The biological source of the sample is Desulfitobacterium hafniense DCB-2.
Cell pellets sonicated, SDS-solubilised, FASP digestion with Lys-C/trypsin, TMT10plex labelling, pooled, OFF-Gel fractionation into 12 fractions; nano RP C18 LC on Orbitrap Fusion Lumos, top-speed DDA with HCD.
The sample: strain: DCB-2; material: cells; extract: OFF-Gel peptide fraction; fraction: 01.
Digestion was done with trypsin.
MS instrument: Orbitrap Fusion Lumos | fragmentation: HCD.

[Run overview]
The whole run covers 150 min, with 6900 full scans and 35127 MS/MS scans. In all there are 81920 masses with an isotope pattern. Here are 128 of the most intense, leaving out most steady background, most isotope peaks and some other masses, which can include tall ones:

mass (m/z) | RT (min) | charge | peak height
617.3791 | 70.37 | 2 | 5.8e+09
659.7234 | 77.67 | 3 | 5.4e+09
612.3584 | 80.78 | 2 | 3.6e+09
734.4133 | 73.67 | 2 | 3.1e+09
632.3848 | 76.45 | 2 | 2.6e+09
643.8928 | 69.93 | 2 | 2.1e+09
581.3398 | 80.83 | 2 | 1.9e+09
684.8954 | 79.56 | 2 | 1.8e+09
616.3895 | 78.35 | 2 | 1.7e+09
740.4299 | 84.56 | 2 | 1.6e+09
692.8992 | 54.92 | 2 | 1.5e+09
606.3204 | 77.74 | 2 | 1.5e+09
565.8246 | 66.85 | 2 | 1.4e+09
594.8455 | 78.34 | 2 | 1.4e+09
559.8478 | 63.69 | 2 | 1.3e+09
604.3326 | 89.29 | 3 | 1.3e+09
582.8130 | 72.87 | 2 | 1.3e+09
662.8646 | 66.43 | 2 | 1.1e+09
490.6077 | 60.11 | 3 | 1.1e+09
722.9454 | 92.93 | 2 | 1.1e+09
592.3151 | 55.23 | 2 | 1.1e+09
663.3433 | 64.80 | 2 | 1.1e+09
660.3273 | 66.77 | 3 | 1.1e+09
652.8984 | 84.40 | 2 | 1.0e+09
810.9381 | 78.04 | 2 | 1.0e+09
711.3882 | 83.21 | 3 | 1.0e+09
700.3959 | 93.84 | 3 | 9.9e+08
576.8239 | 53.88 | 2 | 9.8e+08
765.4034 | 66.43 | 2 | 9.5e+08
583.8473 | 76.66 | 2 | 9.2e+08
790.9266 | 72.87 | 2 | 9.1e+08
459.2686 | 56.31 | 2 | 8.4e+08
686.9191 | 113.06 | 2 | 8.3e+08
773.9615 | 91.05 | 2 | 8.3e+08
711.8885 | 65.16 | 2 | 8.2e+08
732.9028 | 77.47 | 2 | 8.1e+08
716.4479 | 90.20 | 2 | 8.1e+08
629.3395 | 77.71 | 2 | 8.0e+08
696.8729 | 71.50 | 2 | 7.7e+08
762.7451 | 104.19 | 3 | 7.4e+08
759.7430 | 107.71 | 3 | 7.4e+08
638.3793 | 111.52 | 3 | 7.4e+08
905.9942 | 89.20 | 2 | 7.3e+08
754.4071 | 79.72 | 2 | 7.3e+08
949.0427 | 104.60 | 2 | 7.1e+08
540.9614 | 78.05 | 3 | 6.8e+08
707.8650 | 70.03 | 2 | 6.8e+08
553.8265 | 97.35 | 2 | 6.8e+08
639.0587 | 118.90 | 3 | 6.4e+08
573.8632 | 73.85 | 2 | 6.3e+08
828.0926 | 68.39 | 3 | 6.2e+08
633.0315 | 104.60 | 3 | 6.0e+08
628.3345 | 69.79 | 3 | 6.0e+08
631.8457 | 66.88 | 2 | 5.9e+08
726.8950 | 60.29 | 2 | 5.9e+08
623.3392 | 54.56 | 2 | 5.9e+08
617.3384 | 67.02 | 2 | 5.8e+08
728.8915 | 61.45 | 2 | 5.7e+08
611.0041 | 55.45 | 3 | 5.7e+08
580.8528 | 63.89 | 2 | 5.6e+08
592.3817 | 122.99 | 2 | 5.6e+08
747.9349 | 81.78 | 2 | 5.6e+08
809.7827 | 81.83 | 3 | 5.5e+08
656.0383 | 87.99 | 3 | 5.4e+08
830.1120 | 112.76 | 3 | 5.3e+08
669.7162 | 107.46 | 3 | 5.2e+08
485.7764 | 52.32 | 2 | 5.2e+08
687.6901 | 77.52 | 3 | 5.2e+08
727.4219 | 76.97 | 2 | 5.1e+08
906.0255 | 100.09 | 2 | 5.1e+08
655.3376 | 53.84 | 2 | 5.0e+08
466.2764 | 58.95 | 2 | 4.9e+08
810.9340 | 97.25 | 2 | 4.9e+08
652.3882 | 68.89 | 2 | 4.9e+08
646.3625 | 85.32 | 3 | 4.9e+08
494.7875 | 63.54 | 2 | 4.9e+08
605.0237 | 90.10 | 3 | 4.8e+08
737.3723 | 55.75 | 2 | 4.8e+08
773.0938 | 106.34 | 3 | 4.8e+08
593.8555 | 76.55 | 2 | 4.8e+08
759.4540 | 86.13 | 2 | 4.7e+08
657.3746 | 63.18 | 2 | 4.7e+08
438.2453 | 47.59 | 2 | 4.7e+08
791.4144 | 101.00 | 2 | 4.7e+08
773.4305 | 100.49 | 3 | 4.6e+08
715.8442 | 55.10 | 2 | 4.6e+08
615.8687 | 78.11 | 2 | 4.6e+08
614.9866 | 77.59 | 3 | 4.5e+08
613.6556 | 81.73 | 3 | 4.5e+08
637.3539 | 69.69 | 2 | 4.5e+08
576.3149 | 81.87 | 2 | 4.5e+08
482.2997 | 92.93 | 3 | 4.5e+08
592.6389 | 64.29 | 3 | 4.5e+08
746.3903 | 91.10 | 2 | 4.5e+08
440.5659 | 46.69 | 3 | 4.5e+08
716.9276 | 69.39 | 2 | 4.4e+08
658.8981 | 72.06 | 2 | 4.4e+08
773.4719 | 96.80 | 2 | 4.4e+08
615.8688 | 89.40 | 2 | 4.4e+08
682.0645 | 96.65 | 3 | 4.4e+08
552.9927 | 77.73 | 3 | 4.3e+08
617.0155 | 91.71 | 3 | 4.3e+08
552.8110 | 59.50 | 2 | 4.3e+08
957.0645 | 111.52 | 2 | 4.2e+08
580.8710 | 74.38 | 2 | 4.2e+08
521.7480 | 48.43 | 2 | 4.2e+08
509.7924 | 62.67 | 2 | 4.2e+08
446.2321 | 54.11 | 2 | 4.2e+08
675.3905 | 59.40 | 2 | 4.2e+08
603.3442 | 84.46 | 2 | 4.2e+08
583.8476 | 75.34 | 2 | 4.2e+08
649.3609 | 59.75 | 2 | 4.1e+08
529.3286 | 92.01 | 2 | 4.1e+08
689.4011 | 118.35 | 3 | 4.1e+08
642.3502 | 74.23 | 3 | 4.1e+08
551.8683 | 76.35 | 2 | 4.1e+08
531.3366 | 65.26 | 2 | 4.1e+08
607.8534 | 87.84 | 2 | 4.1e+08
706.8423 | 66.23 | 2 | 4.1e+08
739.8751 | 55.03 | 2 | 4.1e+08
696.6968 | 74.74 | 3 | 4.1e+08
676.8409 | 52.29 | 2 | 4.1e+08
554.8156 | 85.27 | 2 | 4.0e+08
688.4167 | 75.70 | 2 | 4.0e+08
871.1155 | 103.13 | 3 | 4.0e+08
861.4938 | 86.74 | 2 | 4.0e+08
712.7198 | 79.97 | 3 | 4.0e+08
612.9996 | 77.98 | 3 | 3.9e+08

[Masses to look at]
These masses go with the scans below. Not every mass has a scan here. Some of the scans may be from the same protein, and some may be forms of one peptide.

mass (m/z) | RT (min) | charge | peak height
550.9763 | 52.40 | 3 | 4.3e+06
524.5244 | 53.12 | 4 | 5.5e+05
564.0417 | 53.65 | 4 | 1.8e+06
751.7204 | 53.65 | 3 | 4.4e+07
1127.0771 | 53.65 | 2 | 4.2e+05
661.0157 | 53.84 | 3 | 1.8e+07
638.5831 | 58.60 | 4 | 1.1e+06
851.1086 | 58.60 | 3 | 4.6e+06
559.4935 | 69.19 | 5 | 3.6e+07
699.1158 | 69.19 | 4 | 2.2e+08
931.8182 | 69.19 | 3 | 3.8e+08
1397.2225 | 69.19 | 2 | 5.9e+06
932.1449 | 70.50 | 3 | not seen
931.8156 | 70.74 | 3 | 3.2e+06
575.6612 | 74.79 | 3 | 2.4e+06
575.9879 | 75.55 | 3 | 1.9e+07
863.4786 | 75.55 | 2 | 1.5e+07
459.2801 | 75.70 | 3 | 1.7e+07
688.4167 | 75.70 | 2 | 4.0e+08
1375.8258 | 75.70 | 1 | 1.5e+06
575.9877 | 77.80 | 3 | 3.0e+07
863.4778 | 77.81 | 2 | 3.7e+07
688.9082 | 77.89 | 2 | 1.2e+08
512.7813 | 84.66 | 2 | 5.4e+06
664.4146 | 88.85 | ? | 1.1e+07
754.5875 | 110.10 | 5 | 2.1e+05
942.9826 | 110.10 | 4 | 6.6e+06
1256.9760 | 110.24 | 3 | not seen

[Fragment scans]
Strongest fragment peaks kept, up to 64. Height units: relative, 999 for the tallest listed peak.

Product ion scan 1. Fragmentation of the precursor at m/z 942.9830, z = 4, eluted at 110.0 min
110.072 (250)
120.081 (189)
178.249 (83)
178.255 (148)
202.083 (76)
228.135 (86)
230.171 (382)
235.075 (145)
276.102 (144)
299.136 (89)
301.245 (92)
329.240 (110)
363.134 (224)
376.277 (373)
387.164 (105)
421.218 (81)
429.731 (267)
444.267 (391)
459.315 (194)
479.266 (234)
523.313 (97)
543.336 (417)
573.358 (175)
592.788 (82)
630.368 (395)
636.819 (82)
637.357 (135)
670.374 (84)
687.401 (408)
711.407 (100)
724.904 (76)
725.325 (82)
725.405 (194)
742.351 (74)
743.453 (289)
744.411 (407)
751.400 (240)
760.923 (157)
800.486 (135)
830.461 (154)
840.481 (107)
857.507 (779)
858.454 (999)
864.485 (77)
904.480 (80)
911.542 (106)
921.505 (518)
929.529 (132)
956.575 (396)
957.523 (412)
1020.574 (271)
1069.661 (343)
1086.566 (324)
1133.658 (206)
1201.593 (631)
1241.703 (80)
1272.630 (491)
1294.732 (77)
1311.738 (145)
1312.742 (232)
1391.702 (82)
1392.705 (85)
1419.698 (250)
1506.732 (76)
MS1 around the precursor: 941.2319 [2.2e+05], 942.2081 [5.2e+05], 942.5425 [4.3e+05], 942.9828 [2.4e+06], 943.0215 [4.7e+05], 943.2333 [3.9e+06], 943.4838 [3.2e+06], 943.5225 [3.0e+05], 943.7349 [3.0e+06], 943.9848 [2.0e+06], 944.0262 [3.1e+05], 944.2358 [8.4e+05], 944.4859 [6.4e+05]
Top hit: (+229.16)-VDVSNNVEDAFSM(+15.99)QIGANSGQNILVGINNM(+15.99)K(+229.16) (very high, 99%)
Labelled peaks: y1 376.277 | y2 523.313 | y3 637.357 | y4 751.400 | y5 864.485 | y6 921.505 | y7 1020.574 | y8 1133.658 | b1 329.240 | b2 444.267 | b3 543.336 | b4 630.368 | b5 744.411 | b6 858.454 | b7 957.523 | b8 1086.566 | b9 1201.593 | b10 1272.630 | b11 1419.698 | b12 1506.732 | y2-CH4SO 459.315 | y3-CH4SO 573.358 | y4-CH4SO 687.401 | y5-CH4SO 800.486 | y6-CH4SO 857.507 | y6-NH3 904.480 | y7-CH4SO 956.575 | y8-CH4SO 1069.661 | a1 301.245 | a6 830.461 | a7 929.529 | a11 1391.702 | int(SN) 202.083 | int(NI) 228.135 | int(SM(+15.99)) 235.075 | int(M(+15.99)Q) 276.102 | int(SM(+15.99)Q) 363.134 | int(NSGQ) 387.164 | immonium F 120.081 | cleaved tag 230.171 | a11 13C 1392.705

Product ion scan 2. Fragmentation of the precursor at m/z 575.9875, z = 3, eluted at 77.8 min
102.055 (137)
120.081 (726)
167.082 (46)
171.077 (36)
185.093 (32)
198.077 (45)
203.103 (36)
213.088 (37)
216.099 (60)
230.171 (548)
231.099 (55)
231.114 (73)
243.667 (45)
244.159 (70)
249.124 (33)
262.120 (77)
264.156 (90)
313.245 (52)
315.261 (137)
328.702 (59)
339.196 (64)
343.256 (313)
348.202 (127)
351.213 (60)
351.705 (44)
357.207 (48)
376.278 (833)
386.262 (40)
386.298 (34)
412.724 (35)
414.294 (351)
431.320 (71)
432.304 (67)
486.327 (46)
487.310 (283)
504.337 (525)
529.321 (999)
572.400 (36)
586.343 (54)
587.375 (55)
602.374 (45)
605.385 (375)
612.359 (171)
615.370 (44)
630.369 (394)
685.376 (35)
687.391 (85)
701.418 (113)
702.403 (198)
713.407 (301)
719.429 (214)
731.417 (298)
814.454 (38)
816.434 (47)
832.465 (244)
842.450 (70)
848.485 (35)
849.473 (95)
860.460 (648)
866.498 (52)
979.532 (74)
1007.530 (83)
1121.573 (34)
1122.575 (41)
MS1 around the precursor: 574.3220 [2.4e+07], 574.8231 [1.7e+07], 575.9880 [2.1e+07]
Top hit: (+229.16)-IAN(+0.98)TTEFNTQK(+229.16) (very high, 99%)
Labelled peaks: y1 376.278 | y2 504.337 | y3 605.385 | y4 719.429 | y5 866.498 | b1 343.256 | b2 414.294 | b3 529.321 | b4 630.369 | b5 731.417 | b6 860.460 | b7 1007.530 | b8 1121.573 | y2-H2O 486.327 | y2-NH3 487.310 | y2-NH3^2+ 244.159 | y3-H2O 587.375 | y4-H2O 701.418 | y4-NH3 702.403 | y4-H2O^2+ 351.213 | y4-NH3^2+ 351.705 | y5-H2O 848.485 | y5-NH3 849.473 | b4-H2O 612.359 | b5-H2O 713.407 | b6-H2O 842.450 | a1 315.261 | a2 386.298 | a4 602.374 | a6 832.465 | a7 979.532 | int(TT-H2O) 185.093 | int(TT) 203.103 | int(TE-H2O) 213.088 | int(NT) 216.099 | int(TE) 231.099 | int(FN) 262.120 | immonium E 102.055 | immonium F 120.081 | cleaved tag 230.171 | b8 13C 1122.575

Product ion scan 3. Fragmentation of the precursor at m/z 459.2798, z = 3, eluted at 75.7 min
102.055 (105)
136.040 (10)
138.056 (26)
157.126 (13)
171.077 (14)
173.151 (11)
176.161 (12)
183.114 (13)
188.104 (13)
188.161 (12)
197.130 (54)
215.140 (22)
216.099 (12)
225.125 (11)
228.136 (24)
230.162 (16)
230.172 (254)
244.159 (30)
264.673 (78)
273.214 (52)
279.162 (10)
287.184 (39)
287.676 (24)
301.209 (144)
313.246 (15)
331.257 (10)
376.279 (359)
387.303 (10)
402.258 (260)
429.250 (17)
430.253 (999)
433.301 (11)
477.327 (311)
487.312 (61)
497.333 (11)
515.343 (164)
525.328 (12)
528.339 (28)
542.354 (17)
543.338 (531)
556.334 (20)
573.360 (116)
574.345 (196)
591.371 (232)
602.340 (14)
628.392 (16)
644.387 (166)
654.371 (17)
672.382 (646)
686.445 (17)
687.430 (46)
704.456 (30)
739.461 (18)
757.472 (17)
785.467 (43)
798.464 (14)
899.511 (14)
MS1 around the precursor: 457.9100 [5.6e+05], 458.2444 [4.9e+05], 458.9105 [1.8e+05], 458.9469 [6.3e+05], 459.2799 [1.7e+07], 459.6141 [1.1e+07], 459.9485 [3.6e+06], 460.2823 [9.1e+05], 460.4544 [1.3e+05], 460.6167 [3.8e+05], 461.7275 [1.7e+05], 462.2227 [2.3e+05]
Top hit: (+229.16)-AEIELNTK(+229.16) (very high, 99%)
Labelled peaks: y1 376.279 | y2 477.327 | y3 591.371 | y4 704.456 | b1 301.209 | b2 430.253 | b3 543.338 | b4 672.382 | b5 785.467 | b6 899.511 | y2-H2O^2+ 230.162 | y3-H2O 573.360 | y3-NH3 574.345 | y3-H2O^2+ 287.184 | y3-NH3^2+ 287.676 | y4-H2O 686.445 | y4-NH3 687.430 | b3-H2O 525.328 | b4-H2O 654.371 | a1 273.214 | a2 402.258 | a3 515.343 | a4 644.387 | a5 757.472 | int(NT-CO) 188.104 | int(NT) 216.099 | int(LN) 228.136 | immonium E 102.055 | cleaved tag 230.172

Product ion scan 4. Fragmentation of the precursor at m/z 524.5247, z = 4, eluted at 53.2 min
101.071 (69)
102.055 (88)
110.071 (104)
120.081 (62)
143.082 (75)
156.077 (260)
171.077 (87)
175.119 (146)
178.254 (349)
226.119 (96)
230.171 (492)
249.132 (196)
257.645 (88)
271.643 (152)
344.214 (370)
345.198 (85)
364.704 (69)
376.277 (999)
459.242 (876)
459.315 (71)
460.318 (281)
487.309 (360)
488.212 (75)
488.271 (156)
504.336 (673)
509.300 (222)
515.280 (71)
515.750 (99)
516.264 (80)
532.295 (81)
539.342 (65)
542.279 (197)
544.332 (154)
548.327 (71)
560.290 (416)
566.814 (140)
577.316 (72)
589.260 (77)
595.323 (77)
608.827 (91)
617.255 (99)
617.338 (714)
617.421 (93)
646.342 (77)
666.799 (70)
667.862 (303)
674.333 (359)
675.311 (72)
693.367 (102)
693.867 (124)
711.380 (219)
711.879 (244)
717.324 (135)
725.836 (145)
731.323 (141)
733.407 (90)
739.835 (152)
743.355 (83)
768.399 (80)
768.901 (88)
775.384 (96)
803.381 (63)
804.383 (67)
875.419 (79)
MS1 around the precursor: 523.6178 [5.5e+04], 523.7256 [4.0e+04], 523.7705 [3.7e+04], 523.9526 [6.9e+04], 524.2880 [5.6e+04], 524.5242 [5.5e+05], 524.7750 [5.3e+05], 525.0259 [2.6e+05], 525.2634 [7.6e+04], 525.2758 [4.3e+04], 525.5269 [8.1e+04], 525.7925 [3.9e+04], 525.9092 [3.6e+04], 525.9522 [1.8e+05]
Top hit: (+229.16)-NDTNSTTDRDEIQK(+229.16) (very high, 99%)
Labelled peaks: y1 376.277 | y2 504.336 | y3 617.421 | y6^2+ 509.300 | y7^2+ 566.814 | y8^2+ 617.338 | y9^2+ 667.862 | y10^2+ 711.380 | y11^2+ 768.399 | b1 344.214 | b2 459.242 | b3 560.290 | b4 674.333 | b10^2+ 675.311 | b11^2+ 739.835 | y2-NH3 487.309 | y8-NH3^2+ 608.827 | b3-H2O 542.279 | b5-H2O 743.355 | b10-NH3^2+ 666.799 | b11-NH3^2+ 731.323 | a3 532.295 | a4 646.342 | int(TDRD) 488.212 | immonium Q 101.071 | immonium E 102.055 | cleaved tag 230.171 | y10^2+ 13C 711.879 | y11^2+ 13C 768.901

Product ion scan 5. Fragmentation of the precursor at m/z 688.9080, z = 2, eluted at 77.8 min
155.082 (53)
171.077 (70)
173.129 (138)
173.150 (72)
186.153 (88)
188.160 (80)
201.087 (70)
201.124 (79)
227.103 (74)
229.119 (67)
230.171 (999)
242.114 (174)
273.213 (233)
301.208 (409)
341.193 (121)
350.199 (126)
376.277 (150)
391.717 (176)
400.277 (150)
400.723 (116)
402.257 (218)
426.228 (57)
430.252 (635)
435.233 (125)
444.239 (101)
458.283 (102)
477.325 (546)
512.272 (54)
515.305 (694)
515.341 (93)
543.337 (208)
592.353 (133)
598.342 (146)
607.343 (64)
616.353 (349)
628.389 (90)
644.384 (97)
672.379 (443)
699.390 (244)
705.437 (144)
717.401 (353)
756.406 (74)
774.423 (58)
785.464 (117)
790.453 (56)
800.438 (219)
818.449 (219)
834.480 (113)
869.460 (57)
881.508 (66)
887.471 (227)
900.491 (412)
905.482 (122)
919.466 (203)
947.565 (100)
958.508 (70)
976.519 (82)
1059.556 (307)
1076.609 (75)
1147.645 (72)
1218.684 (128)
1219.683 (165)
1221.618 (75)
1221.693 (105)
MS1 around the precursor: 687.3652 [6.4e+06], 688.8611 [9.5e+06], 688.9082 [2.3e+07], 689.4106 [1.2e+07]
Compared with scan 3, the neutral mass is about 0.98 Da heavier. Recurring here: that scan's b1, b2, b3, b4, b5, y1 and y2. Shifted by that mass: that scan's b6 to 900.491, y3 to 592.353, y4 to 705.437.
Top hit: (+229.16)-AEIELN(+0.98)TK(+229.16) (very high, 99%)
Labelled peaks: y1 376.277 | y2 477.325 | y3 592.353 | y4 705.437 | y5 834.480 | y6 947.565 | y7 1076.609 | b1 301.208 | b2 430.252 | b3 543.337 | b4 672.379 | b5 785.464 | b6 900.491 | a1 273.213 | a2 402.257 | a3 515.341 | a4 644.384 | cleaved tag 230.171

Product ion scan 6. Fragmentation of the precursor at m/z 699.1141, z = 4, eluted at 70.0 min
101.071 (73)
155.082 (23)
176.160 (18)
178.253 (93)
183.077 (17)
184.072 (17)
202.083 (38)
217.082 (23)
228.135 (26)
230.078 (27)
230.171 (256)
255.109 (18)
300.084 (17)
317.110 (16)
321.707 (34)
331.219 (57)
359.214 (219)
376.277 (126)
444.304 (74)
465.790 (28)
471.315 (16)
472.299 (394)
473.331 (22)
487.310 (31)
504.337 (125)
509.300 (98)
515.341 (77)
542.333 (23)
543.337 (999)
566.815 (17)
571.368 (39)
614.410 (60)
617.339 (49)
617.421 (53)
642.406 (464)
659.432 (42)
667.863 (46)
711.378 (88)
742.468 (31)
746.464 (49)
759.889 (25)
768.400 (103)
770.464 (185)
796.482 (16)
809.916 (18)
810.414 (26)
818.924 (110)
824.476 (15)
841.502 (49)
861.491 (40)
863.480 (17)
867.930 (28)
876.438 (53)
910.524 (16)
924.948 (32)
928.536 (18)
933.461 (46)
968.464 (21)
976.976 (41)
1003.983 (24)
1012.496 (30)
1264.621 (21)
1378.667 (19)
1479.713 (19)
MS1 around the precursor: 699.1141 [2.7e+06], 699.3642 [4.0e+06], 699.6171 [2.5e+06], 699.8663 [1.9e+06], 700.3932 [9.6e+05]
Against scan 4, the neutral mass is about 698.36 Da heavier. Shared peaks include that scan's y2, y3, y6^2+, y7^2+, y8^2+, y9^2+, y10^2+ and y11^2+.
Top hit: (+229.16)-ELAVQASNDTNSTTDRDEIQK(+229.16) (very high, 99%)
Labelled peaks: y1 376.277 | y2 504.337 | y3 617.421 | y4 746.464 | y5 861.491 | y6^2+ 509.300 | y7^2+ 566.815 | y8^2+ 617.339 | y9^2+ 667.863 | y10^2+ 711.378 | y11^2+ 768.400 | y12^2+ 818.924 | y13^2+ 876.438 | y14^2+ 933.461 | y15^2+ 976.976 | y16^2+ 1012.496 | b1 359.214 | b2 472.299 | b3 543.337 | b4 642.406 | b5 770.464 | b6 841.502 | b7 928.536 | y2-NH3 487.310 | y11-NH3^2+ 759.889 | y12-H2O^2+ 809.916 | y12-NH3^2+ 810.414 | y13-NH3^2+ 867.930 | y14-NH3^2+ 924.948 | y15-NH3^2+ 968.464 | y16-NH3^2+ 1003.983 | b6-NH3 824.476 | b7-H2O 910.524 | a1 331.219 | a2 444.304 | a3 515.341 | a4 614.410 | a5 742.468 | int(SN-H2O) 184.072 | int(SN) 202.083 | int(DT) 217.082 | int(VQ) 228.135 | int(ND) 230.078 | int(SND) 317.110 | immonium Q 101.071 | cleaved tag 230.171

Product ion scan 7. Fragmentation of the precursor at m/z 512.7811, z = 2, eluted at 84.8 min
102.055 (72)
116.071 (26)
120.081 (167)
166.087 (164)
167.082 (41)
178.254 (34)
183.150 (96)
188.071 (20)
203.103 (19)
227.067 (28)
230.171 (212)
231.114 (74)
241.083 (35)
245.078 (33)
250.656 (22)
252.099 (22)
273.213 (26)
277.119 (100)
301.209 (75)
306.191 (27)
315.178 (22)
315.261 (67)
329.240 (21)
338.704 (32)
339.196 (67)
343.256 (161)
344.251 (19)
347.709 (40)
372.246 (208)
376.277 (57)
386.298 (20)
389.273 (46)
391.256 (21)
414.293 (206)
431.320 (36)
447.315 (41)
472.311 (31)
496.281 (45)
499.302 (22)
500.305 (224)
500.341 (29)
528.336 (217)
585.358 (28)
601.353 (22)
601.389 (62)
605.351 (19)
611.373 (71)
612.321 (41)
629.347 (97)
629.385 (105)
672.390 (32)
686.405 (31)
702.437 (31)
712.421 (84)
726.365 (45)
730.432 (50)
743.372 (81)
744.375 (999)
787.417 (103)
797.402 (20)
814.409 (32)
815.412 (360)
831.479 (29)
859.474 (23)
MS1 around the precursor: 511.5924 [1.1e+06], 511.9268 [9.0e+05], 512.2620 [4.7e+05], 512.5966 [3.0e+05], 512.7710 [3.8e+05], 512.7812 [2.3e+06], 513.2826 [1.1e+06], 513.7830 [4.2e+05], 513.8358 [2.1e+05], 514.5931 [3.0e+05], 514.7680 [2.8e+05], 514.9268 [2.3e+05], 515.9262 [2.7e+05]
Top hit: (+229.16)-IANTTEF (very high, 99%)
Labelled peaks: y1 166.087 | b1 343.256 | b2 414.293 | b3 528.336 | b4 629.385 | b5 730.432 | b6 859.474 | y2-H2O 277.119 | b4-H2O 611.373 | b5-H2O 712.421 | a1 315.261 | a2 386.298 | a3 500.341 | a4 601.389 | a5 702.437 | a6 831.479 | immonium E 102.055 | immonium F 120.081 | cleaved tag 230.171

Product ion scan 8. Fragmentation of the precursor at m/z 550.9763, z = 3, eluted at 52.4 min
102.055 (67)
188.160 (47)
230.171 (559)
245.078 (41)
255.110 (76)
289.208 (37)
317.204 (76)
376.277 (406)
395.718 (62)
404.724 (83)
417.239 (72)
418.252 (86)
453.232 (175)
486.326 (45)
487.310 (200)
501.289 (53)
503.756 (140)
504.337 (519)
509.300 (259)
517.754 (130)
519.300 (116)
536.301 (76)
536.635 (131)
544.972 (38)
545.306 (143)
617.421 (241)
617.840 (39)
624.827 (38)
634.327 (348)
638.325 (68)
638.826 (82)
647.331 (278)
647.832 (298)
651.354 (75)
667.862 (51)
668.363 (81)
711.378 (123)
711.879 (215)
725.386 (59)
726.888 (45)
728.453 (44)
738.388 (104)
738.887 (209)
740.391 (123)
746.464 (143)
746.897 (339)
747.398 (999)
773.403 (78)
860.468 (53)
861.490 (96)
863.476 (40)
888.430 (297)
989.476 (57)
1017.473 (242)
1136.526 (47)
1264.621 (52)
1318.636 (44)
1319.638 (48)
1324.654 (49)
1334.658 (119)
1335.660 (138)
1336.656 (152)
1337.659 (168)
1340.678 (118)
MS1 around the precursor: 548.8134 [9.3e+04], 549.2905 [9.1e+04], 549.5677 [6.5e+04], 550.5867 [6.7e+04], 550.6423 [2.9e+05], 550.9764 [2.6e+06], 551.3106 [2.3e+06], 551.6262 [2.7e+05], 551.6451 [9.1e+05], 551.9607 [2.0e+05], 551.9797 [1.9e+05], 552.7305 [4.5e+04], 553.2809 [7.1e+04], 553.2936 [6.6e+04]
Relative to scan 4, this peptide measures about 444.16 Da lighter. The peaks in common include scan 4's y1, y2, y3, y6^2+ and y9^2+. Moved by the same mass, divided by the ion's charge: that scan's b10^2+ to 453.232 (b6^2+ here), b11^2+ to 517.754 (b7^2+ here).
Top hit: (+229.16)-STTDRDEIQK(+229.16) (very high, 99%)
Labelled peaks: y1 376.277 | y2 504.337 | y3 617.421 | y4 746.464 | y5 861.490 | y6^2+ 509.300 | y9^2+ 667.862 | b1 317.204 | b2 418.252 | b3 519.300 | b4 634.327 | b5^2+ 395.718 | b6^2+ 453.232 | b7^2+ 517.754 | b9^2+ 638.325 | y2-H2O 486.326 | y2-NH3 487.310 | y4-H2O 728.453 | b3-H2O 501.289 | b5-NH3 773.403 | b6-NH3 888.430 | b7-NH3 1017.473 | a1 289.208 | p-H2O^3+ 544.972 | p-NH3^3+ 545.306 | int(DE) 245.078 | immonium E 102.055 | cleaved tag 230.171 | b9^2+ 13C 638.826 | y9^2+ 13C 668.363

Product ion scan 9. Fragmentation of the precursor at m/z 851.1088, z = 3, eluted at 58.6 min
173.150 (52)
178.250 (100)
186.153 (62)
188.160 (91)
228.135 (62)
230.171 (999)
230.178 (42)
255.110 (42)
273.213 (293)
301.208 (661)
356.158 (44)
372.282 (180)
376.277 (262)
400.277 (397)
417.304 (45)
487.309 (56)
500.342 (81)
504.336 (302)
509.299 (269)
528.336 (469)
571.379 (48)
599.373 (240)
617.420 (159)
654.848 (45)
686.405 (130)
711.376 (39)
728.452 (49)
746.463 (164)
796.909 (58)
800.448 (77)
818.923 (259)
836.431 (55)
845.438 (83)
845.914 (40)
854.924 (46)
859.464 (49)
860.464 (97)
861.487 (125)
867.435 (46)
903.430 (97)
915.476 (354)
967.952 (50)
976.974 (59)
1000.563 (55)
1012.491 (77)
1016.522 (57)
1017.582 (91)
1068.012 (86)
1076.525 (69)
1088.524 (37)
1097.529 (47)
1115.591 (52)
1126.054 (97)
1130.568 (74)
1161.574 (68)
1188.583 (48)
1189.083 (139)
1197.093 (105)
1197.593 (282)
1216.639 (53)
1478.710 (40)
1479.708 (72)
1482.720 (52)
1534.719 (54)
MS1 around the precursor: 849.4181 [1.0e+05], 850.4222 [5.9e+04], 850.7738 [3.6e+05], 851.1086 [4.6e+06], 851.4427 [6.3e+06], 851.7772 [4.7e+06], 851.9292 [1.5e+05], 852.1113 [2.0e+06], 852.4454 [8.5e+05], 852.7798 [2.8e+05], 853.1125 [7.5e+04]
Relative to scan 6, the neutral mass is about 242.12 Da lighter. The peaks in common include that scan's y3, y4, y5, y6^2+, y10^2+, y12^2+, y15^2+ and y16^2+. Moved by the same mass: scan 6's b3 to 301.208 (b1 here), b4 to 400.277 (b2 here), b5 to 528.336 (b3 here), b6 to 599.373 (b4 here), b7 to 686.405 (b5 here).
Top hit: (+229.16)-AVQASNDTNSTTDRDEIQK(+229.16) (very high, 99%)
Labelled peaks: y1 376.277 | y2 504.336 | y3 617.420 | y4 746.463 | y5 861.487 | y6^2+ 509.299 | y10^2+ 711.376 | y12^2+ 818.923 | y15^2+ 976.974 | y16^2+ 1012.491 | y17^2+ 1076.525 | y18^2+ 1126.054 | b1 301.208 | b2 400.277 | b3 528.336 | b4 599.373 | b5 686.405 | b6 800.448 | b7 915.476 | b8 1016.522 | b9 1130.568 | b13 1534.719 | b14^2+ 845.914 | b15^2+ 903.430 | b16^2+ 967.952 | b18^2+ 1088.524 | y2-NH3 487.309 | y4-H2O 728.452 | y6-NH3 1000.563 | y7-NH3 1115.591 | y8-NH3 1216.639 | y13-H2O^2+ 867.435 | y17-NH3^2+ 1068.012 | a1 273.213 | a2 372.282 | a3 500.342 | a4 571.379 | p-NH3^3+ 845.438 | int(VQ) 228.135 | cleaved tag 230.171

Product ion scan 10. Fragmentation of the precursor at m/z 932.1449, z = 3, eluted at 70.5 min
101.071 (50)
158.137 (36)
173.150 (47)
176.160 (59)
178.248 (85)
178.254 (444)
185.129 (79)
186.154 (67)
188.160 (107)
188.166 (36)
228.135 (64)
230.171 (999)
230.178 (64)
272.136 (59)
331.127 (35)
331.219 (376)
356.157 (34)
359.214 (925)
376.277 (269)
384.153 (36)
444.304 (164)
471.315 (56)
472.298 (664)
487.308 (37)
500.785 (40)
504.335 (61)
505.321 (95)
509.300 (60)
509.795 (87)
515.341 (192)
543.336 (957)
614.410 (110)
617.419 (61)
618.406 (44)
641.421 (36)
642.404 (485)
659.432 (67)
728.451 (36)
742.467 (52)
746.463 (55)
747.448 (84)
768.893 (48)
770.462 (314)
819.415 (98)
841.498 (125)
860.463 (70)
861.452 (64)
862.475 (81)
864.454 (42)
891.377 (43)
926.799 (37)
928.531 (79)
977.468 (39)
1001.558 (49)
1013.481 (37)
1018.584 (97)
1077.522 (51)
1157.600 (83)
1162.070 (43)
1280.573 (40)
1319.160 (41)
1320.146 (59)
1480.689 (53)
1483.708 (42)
Compared with scan 6, the neutral mass is about 0.99 Da heavier. Shared peaks include scan 6's b1, b2, b3, b4, b5, b6, b7 and y1. Shifted by that mass, divided by the ion's charge: that scan's y2 to 505.321, y3 to 618.406, y4 to 747.448, y5 to 862.475, y6^2+ to 509.795.
Top hit: (+229.16)-ELAVQASNDTNSTTDRDEIQ(+0.98)K(+229.16) (moderate, 80%)
Labelled peaks: y1 376.277 | y2 505.321 | y3 618.406 | y4 747.448 | y5 862.475 | y6 1018.584 | y6^2+ 509.795 | y11^2+ 768.893 | y12^2+ 819.415 | y15^2+ 977.468 | y19^2+ 1162.070 | b1 359.214 | b2 472.298 | b3 543.336 | b4 642.404 | b5 770.462 | b6 841.498 | b7 928.531 | b9 1157.600 | y2-H2O 487.308 | y6-NH3 1001.558 | y6-H2O^2+ 500.785 | a1 331.219 | a2 444.304 | a3 515.341 | a4 614.410 | a5 742.467 | int(LA) 185.129 | int(VQ) 228.135 | int(DR) 272.136 | int(NDT) 331.127 | immonium Q 101.071 | cleaved tag 230.171

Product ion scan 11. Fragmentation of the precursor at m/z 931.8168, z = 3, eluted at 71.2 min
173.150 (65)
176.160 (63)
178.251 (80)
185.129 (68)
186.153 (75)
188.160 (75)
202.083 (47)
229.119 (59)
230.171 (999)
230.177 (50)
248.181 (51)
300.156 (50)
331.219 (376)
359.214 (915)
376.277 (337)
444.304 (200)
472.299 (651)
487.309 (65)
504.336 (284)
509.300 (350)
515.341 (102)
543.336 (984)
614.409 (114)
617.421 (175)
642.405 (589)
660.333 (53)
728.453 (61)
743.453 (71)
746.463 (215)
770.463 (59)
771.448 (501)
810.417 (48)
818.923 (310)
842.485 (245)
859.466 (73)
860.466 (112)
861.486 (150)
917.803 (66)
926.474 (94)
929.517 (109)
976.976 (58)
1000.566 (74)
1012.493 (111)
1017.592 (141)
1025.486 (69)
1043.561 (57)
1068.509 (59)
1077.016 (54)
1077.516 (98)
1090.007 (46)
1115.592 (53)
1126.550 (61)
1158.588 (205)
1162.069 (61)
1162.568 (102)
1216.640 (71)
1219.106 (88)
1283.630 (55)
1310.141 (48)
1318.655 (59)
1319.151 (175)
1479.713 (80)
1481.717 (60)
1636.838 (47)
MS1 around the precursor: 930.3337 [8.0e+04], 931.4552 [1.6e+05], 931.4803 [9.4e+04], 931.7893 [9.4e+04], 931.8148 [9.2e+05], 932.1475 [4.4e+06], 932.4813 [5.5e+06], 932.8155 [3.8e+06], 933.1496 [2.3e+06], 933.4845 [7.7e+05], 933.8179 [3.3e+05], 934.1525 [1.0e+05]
The same neutral mass as scan 6, at another charge. Recurring here: that scan's y2, y3, y4, y5, y6^2+, y12^2+, y15^2+ and y16^2+.
Top hit: (+229.16)-ELAVQASNDTNSTTDRDEIQK(+229.16) (very high, 99%)
Labelled peaks: y1 376.277 | y2 504.336 | y3 617.421 | y4 746.463 | y5 861.486 | y6 1017.592 | y6^2+ 509.300 | y12 1636.838 | y12^2+ 818.923 | y15^2+ 976.976 | y16^2+ 1012.493 | b1 359.214 | b2 472.299 | b3 543.336 | b4 642.405 | b5 770.463 | y2-NH3 487.309 | y4-H2O 728.453 | y6-NH3 1000.566 | y7-NH3 1115.592 | y8-NH3 1216.640 | y12-NH3^2+ 810.417 | a1 331.219 | a2 444.304 | a3 515.341 | a4 614.409 | int(LA) 185.129 | int(SN) 202.083 | cleaved tag 230.171

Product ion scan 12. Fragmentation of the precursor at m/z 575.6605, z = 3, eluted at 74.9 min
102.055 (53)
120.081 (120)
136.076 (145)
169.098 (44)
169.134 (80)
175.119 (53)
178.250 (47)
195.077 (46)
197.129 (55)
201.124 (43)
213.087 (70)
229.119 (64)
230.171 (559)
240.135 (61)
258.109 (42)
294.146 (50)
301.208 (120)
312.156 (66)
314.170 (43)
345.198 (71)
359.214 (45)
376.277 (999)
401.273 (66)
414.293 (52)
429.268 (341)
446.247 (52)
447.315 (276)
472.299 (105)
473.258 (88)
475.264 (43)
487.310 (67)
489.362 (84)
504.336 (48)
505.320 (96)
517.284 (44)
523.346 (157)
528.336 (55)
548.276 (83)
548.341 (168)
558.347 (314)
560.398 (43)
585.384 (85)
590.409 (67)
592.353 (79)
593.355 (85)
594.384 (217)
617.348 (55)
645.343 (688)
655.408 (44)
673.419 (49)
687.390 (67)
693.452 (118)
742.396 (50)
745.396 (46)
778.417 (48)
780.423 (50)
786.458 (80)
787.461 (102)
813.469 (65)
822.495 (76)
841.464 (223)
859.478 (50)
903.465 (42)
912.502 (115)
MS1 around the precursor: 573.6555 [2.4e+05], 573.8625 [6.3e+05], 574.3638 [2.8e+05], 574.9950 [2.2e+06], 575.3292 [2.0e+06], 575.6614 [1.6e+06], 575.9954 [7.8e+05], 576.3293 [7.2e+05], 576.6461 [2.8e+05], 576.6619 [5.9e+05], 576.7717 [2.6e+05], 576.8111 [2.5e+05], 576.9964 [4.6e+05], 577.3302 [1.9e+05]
Relative to scan 2, this peptide measures about 0.98 Da lighter. Recurring here: scan 2's b2, y1 and y2. Shifted by that mass: scan 2's b3 to 528.336, b6 to 859.478.
Top hit: (+229.16)-IANTTEFNTQK(+229.16) (very high, 98%)
Labelled peaks: y1 376.277 | y2 504.336 | b2 414.293 | b3 528.336 | b6 859.478 | y2-NH3 487.310 | b6-H2O 841.464 | immonium E 102.055 | immonium F 120.081 | cleaved tag 230.171

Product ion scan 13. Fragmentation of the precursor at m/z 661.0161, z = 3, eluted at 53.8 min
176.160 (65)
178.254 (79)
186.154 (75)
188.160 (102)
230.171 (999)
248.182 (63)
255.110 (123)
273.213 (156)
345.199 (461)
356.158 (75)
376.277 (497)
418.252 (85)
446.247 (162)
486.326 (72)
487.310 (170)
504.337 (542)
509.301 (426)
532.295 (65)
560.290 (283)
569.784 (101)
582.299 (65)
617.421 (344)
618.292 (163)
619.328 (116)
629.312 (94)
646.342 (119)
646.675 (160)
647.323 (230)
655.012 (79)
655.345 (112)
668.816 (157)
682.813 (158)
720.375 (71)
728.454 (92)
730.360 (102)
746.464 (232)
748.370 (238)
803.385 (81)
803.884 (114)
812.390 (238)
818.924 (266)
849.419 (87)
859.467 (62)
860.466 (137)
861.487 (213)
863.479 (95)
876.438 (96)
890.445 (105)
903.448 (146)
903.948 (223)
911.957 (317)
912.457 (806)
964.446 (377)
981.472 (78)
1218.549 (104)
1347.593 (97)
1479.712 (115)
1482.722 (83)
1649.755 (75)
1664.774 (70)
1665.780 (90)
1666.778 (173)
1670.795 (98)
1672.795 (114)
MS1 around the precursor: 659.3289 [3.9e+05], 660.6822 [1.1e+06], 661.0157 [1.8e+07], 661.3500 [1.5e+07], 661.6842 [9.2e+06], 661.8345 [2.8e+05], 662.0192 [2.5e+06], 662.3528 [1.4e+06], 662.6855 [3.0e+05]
Compared with scan 4, this peptide measures about 114.04 Da lighter. Recurring here: that scan's y1, y2, y3 and y6^2+. Shifted by that mass, divided by the ion's charge: scan 4's b2 to 345.199 (b1 here), b3 to 446.247 (b2 here), b4 to 560.290 (b3 here), b10^2+ to 618.292 (b9^2+ here), b11^2+ to 682.813 (b10^2+ here).
Top hit: (+229.16)-DTNSTTDRDEIQK(+229.16) (very high, 99%)
Labelled peaks: y1 376.277 | y2 504.337 | y3 617.421 | y4 746.464 | y5 861.487 | y6^2+ 509.301 | y12^2+ 818.924 | b1 345.199 | b2 446.247 | b3 560.290 | b4 647.323 | b5 748.370 | b6 849.419 | b7 964.446 | b9^2+ 618.292 | b10^2+ 682.813 | b12^2+ 803.385 | y2-H2O 486.326 | y2-NH3 487.310 | y4-H2O 728.454 | b4-H2O 629.312 | b5-H2O 730.360 | b9-NH3 1218.549 | b10-NH3 1347.593 | a2 418.252 | a3 532.295 | a4 619.328 | a5 720.375 | p-H2O^3+ 655.012 | p-NH3^3+ 655.345 | cleaved tag 230.171 | b12^2+ 13C 803.884

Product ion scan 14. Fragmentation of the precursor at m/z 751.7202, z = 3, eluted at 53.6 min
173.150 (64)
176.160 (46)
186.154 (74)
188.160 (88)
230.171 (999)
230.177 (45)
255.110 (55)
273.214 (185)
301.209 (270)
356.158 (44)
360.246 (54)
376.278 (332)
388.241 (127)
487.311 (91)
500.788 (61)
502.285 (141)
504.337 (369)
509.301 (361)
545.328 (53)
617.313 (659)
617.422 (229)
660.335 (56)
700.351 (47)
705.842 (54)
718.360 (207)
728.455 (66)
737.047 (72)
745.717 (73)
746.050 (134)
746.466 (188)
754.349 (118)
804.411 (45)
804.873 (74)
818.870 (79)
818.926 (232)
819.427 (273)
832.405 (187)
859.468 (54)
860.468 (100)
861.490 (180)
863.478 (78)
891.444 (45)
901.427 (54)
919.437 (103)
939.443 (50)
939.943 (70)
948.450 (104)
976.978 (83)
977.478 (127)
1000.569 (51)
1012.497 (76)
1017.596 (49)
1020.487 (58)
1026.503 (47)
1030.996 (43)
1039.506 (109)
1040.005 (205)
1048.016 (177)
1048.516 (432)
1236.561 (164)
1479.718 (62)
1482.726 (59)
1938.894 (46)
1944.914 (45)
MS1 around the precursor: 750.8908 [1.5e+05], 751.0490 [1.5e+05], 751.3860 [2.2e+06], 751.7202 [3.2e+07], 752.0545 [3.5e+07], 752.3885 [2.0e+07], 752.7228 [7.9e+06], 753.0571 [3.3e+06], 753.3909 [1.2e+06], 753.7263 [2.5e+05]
Against scan 4, the neutral mass is about 158.07 Da heavier. Recurring here: that scan's y1, y2, y3 and y6^2+. Moved by the same mass, divided by the ion's charge: that scan's b1 to 502.285 (b3 here), b2 to 617.313 (b4 here), b3 to 718.360 (b5 here), b4 to 832.405 (b6 here), b10^2+ to 754.349 (b12^2+ here).
Top hit: (+229.16)-ASNDTNSTTDRDEIQK(+229.16) (very high, 99%)
Labelled peaks: y1 376.278 | y2 504.337 | y3 617.422 | y4 746.466 | y5 861.490 | y6 1017.596 | y6^2+ 509.301 | y12^2+ 818.926 | y15^2+ 976.978 | b1 301.209 | b2 388.241 | b3 502.285 | b4 617.313 | b5 718.360 | b6 832.405 | b7 919.437 | b8 1020.487 | b10 1236.561 | b12^2+ 754.349 | b13^2+ 818.870 | b15^2+ 939.443 | y2-NH3 487.311 | y4-H2O 728.455 | y6-NH3 1000.569 | y6-NH3^2+ 500.788 | b5-H2O 700.351 | b7-H2O 901.427 | a1 273.214 | a2 360.246 | a6 804.411 | a7 891.444 | p-H2O^3+ 745.717 | p-NH3^3+ 746.050 | cleaved tag 230.171 | y12^2+ 13C 819.427 | b15^2+ 13C 939.943 | y15^2+ 13C 977.478

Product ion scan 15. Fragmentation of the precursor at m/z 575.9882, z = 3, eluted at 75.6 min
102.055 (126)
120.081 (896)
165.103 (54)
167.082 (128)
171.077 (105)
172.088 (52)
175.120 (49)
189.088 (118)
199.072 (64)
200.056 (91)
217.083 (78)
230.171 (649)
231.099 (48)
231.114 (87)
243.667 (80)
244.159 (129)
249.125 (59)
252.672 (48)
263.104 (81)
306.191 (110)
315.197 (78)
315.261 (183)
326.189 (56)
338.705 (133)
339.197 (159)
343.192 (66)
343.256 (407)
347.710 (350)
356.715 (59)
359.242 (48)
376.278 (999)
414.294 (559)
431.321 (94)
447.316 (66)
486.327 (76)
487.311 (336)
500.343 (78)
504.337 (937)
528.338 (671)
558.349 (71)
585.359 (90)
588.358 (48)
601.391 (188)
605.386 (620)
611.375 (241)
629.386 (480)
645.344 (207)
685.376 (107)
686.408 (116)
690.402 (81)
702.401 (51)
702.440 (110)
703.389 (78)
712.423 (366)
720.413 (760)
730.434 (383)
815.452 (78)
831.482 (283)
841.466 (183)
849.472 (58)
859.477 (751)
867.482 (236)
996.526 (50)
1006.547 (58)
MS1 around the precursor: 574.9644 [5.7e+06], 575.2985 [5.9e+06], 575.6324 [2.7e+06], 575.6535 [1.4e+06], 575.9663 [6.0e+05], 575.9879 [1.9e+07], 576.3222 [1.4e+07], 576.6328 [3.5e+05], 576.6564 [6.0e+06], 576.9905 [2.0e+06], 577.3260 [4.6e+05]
The same precursor as scan 2, but 2 min earlier. A modification may sit on another residue here, which would move the fragments between the two sites. The peaks in common include scan 2's b1, b2, y1, y2 and y3.
Top hit: (+229.16)-IANTTEFN(+0.98)TQK(+229.16) (very high, 99%)
Labelled peaks: y1 376.278 | y2 504.337 | y2^2+ 252.672 | y3 605.386 | y4 720.413 | y5 867.482 | y6 996.526 | b1 343.256 | b2 414.294 | b3 528.338 | b4 629.386 | b5 730.434 | b6 859.477 | b7 1006.547 | y2-H2O 486.327 | y2-NH3 487.311 | y2-NH3^2+ 244.159 | y3-NH3 588.358 | y4-H2O 702.401 | y4-NH3 703.389 | y5-H2O 849.472 | b4-H2O 611.375 | b5-H2O 712.423 | b6-H2O 841.466 | a1 315.261 | a3 500.343 | a4 601.391 | a5 702.440 | a6 831.482 | int(N(+0.98)T-CO) 189.088 | int(N(+0.98)T-H2O) 199.072 | int(N(+0.98)T) 217.083 | int(TE) 231.099 | int(FN(+0.98)) 263.104 | immonium E 102.055 | immonium F 120.081 | cleaved tag 230.171

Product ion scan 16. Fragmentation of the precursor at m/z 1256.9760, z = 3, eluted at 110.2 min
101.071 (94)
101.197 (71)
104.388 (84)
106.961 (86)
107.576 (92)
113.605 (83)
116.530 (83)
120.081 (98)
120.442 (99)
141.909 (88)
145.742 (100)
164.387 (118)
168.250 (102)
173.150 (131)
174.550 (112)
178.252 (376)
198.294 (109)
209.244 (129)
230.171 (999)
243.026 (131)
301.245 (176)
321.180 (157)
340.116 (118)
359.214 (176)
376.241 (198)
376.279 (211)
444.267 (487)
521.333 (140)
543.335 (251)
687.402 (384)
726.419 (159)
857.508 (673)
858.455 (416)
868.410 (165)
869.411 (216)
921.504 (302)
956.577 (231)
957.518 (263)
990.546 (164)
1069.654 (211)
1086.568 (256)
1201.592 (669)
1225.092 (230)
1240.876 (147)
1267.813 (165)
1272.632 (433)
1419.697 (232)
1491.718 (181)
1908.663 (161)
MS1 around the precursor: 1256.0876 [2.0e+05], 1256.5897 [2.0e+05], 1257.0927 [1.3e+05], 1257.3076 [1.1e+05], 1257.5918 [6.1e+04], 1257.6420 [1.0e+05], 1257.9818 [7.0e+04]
The same neutral mass as scan 1, in a different charge state and at about the same time. Recurring here: scan 1's b6, b7, b8, b9, b10, b11, y1 and y6.
Top hit: (+229.16)-VDVSNNVEDAFSM(+15.99)QIGANSGQNILVGINNM(+15.99)K(+229.16) (high, 90%)
Labelled peaks: y1 376.279 | y6 921.504 | b2 444.267 | b3 543.335 | b6 858.455 | b7 957.518 | b8 1086.568 | b9 1201.592 | b10 1272.632 | b11 1419.697 | y4-CH4SO 687.402 | y6-CH4SO 857.508 | y7-CH4SO 956.577 | y8-CH4SO 1069.654 | a1 301.245 | immonium Q 101.071 | immonium F 120.081 | cleaved tag 230.171

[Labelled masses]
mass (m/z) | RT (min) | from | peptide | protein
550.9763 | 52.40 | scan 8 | (+229.16)-STTDRDEIQK(+229.16) | Flagellin (B8FTV4)
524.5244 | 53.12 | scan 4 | (+229.16)-NDTNSTTDRDEIQK(+229.16) | Flagellin (B8FTV4)
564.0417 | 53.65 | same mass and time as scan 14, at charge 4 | (+229.16)-ASNDTNSTTDRDEIQK(+229.16) | Flagellin (B8FTV4)
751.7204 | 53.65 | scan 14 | (+229.16)-ASNDTNSTTDRDEIQK(+229.16) | Flagellin (B8FTV4)
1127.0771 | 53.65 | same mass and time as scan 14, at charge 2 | (+229.16)-ASNDTNSTTDRDEIQK(+229.16) | Flagellin (B8FTV4)
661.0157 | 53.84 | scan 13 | (+229.16)-DTNSTTDRDEIQK(+229.16) | Flagellin (B8FTV4)
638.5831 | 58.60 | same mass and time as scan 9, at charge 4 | (+229.16)-AVQASNDTNSTTDRDEIQK(+229.16) | Flagellin (B8FTV4)
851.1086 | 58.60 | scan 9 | (+229.16)-AVQASNDTNSTTDRDEIQK(+229.16) | Flagellin (B8FTV4)
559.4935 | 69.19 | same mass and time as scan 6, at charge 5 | (+229.16)-ELAVQASNDTNSTTDRDEIQK(+229.16) | Flagellin (B8FTV4)
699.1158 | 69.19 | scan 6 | (+229.16)-ELAVQASNDTNSTTDRDEIQK(+229.16) | Flagellin (B8FTV4)
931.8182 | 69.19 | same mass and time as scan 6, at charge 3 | (+229.16)-ELAVQASNDTNSTTDRDEIQK(+229.16) | Flagellin (B8FTV4)
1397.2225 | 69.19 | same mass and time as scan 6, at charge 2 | (+229.16)-ELAVQASNDTNSTTDRDEIQK(+229.16) | Flagellin (B8FTV4)
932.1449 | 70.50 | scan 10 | (+229.16)-ELAVQASNDTNSTTDRDEIQ(+0.98)K(+229.16) (uncertain) | Flagellin (B8FTV4), if the peptide is right
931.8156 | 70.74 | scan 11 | (+229.16)-ELAVQASNDTNSTTDRDEIQK(+229.16) | Flagellin (B8FTV4)
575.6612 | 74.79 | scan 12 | (+229.16)-IANTTEFNTQK(+229.16) | Flagellin (B8FTV4)
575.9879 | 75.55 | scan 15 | (+229.16)-IANTTEFN(+0.98)TQK(+229.16) | Flagellin (B8FTV4)
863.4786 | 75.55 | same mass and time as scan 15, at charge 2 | (+229.16)-IANTTEFN(+0.98)TQK(+229.16) | Flagellin (B8FTV4)
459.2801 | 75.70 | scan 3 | (+229.16)-AEIELNTK(+229.16) | Flagellin (B8FTV4)
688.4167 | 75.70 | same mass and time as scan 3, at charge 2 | (+229.16)-AEIELNTK(+229.16) | Flagellin (B8FTV4)
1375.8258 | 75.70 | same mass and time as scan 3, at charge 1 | (+229.16)-AEIELNTK(+229.16) | Flagellin (B8FTV4)
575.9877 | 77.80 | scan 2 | (+229.16)-IAN(+0.98)TTEFNTQK(+229.16) | Flagellin (B8FTV4)
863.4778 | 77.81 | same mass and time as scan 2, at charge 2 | (+229.16)-IAN(+0.98)TTEFNTQK(+229.16) | Flagellin (B8FTV4)
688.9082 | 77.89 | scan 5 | (+229.16)-AEIELN(+0.98)TK(+229.16) | Flagellin (B8FTV4)
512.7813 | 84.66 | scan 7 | (+229.16)-IANTTEF | Flagellin (B8FTV4)
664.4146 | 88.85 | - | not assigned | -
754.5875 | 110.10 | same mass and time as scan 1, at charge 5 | (+229.16)-VDVSNNVEDAFSM(+15.99)QIGANSGQNILVGINNM(+15.99)K(+229.16) | Flagellin (B8FTV4)
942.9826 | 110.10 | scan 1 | (+229.16)-VDVSNNVEDAFSM(+15.99)QIGANSGQNILVGINNM(+15.99)K(+229.16) | Flagellin (B8FTV4)
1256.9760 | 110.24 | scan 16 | (+229.16)-VDVSNNVEDAFSM(+15.99)QIGANSGQNILVGINNM(+15.99)K(+229.16) | Flagellin (B8FTV4)

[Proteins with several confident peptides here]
- Scans 1, 2, 3, 4, 5, 6, 7, 8, 9, 11, 12, 13, 14, 15 and 16: 10 peptides of Flagellin (Dhaf_4189, B8FTV4). These scans cover residues 92-112, 124-134, 151-158 and 243-273 of its 385 residues. Scan 10 may belong here too.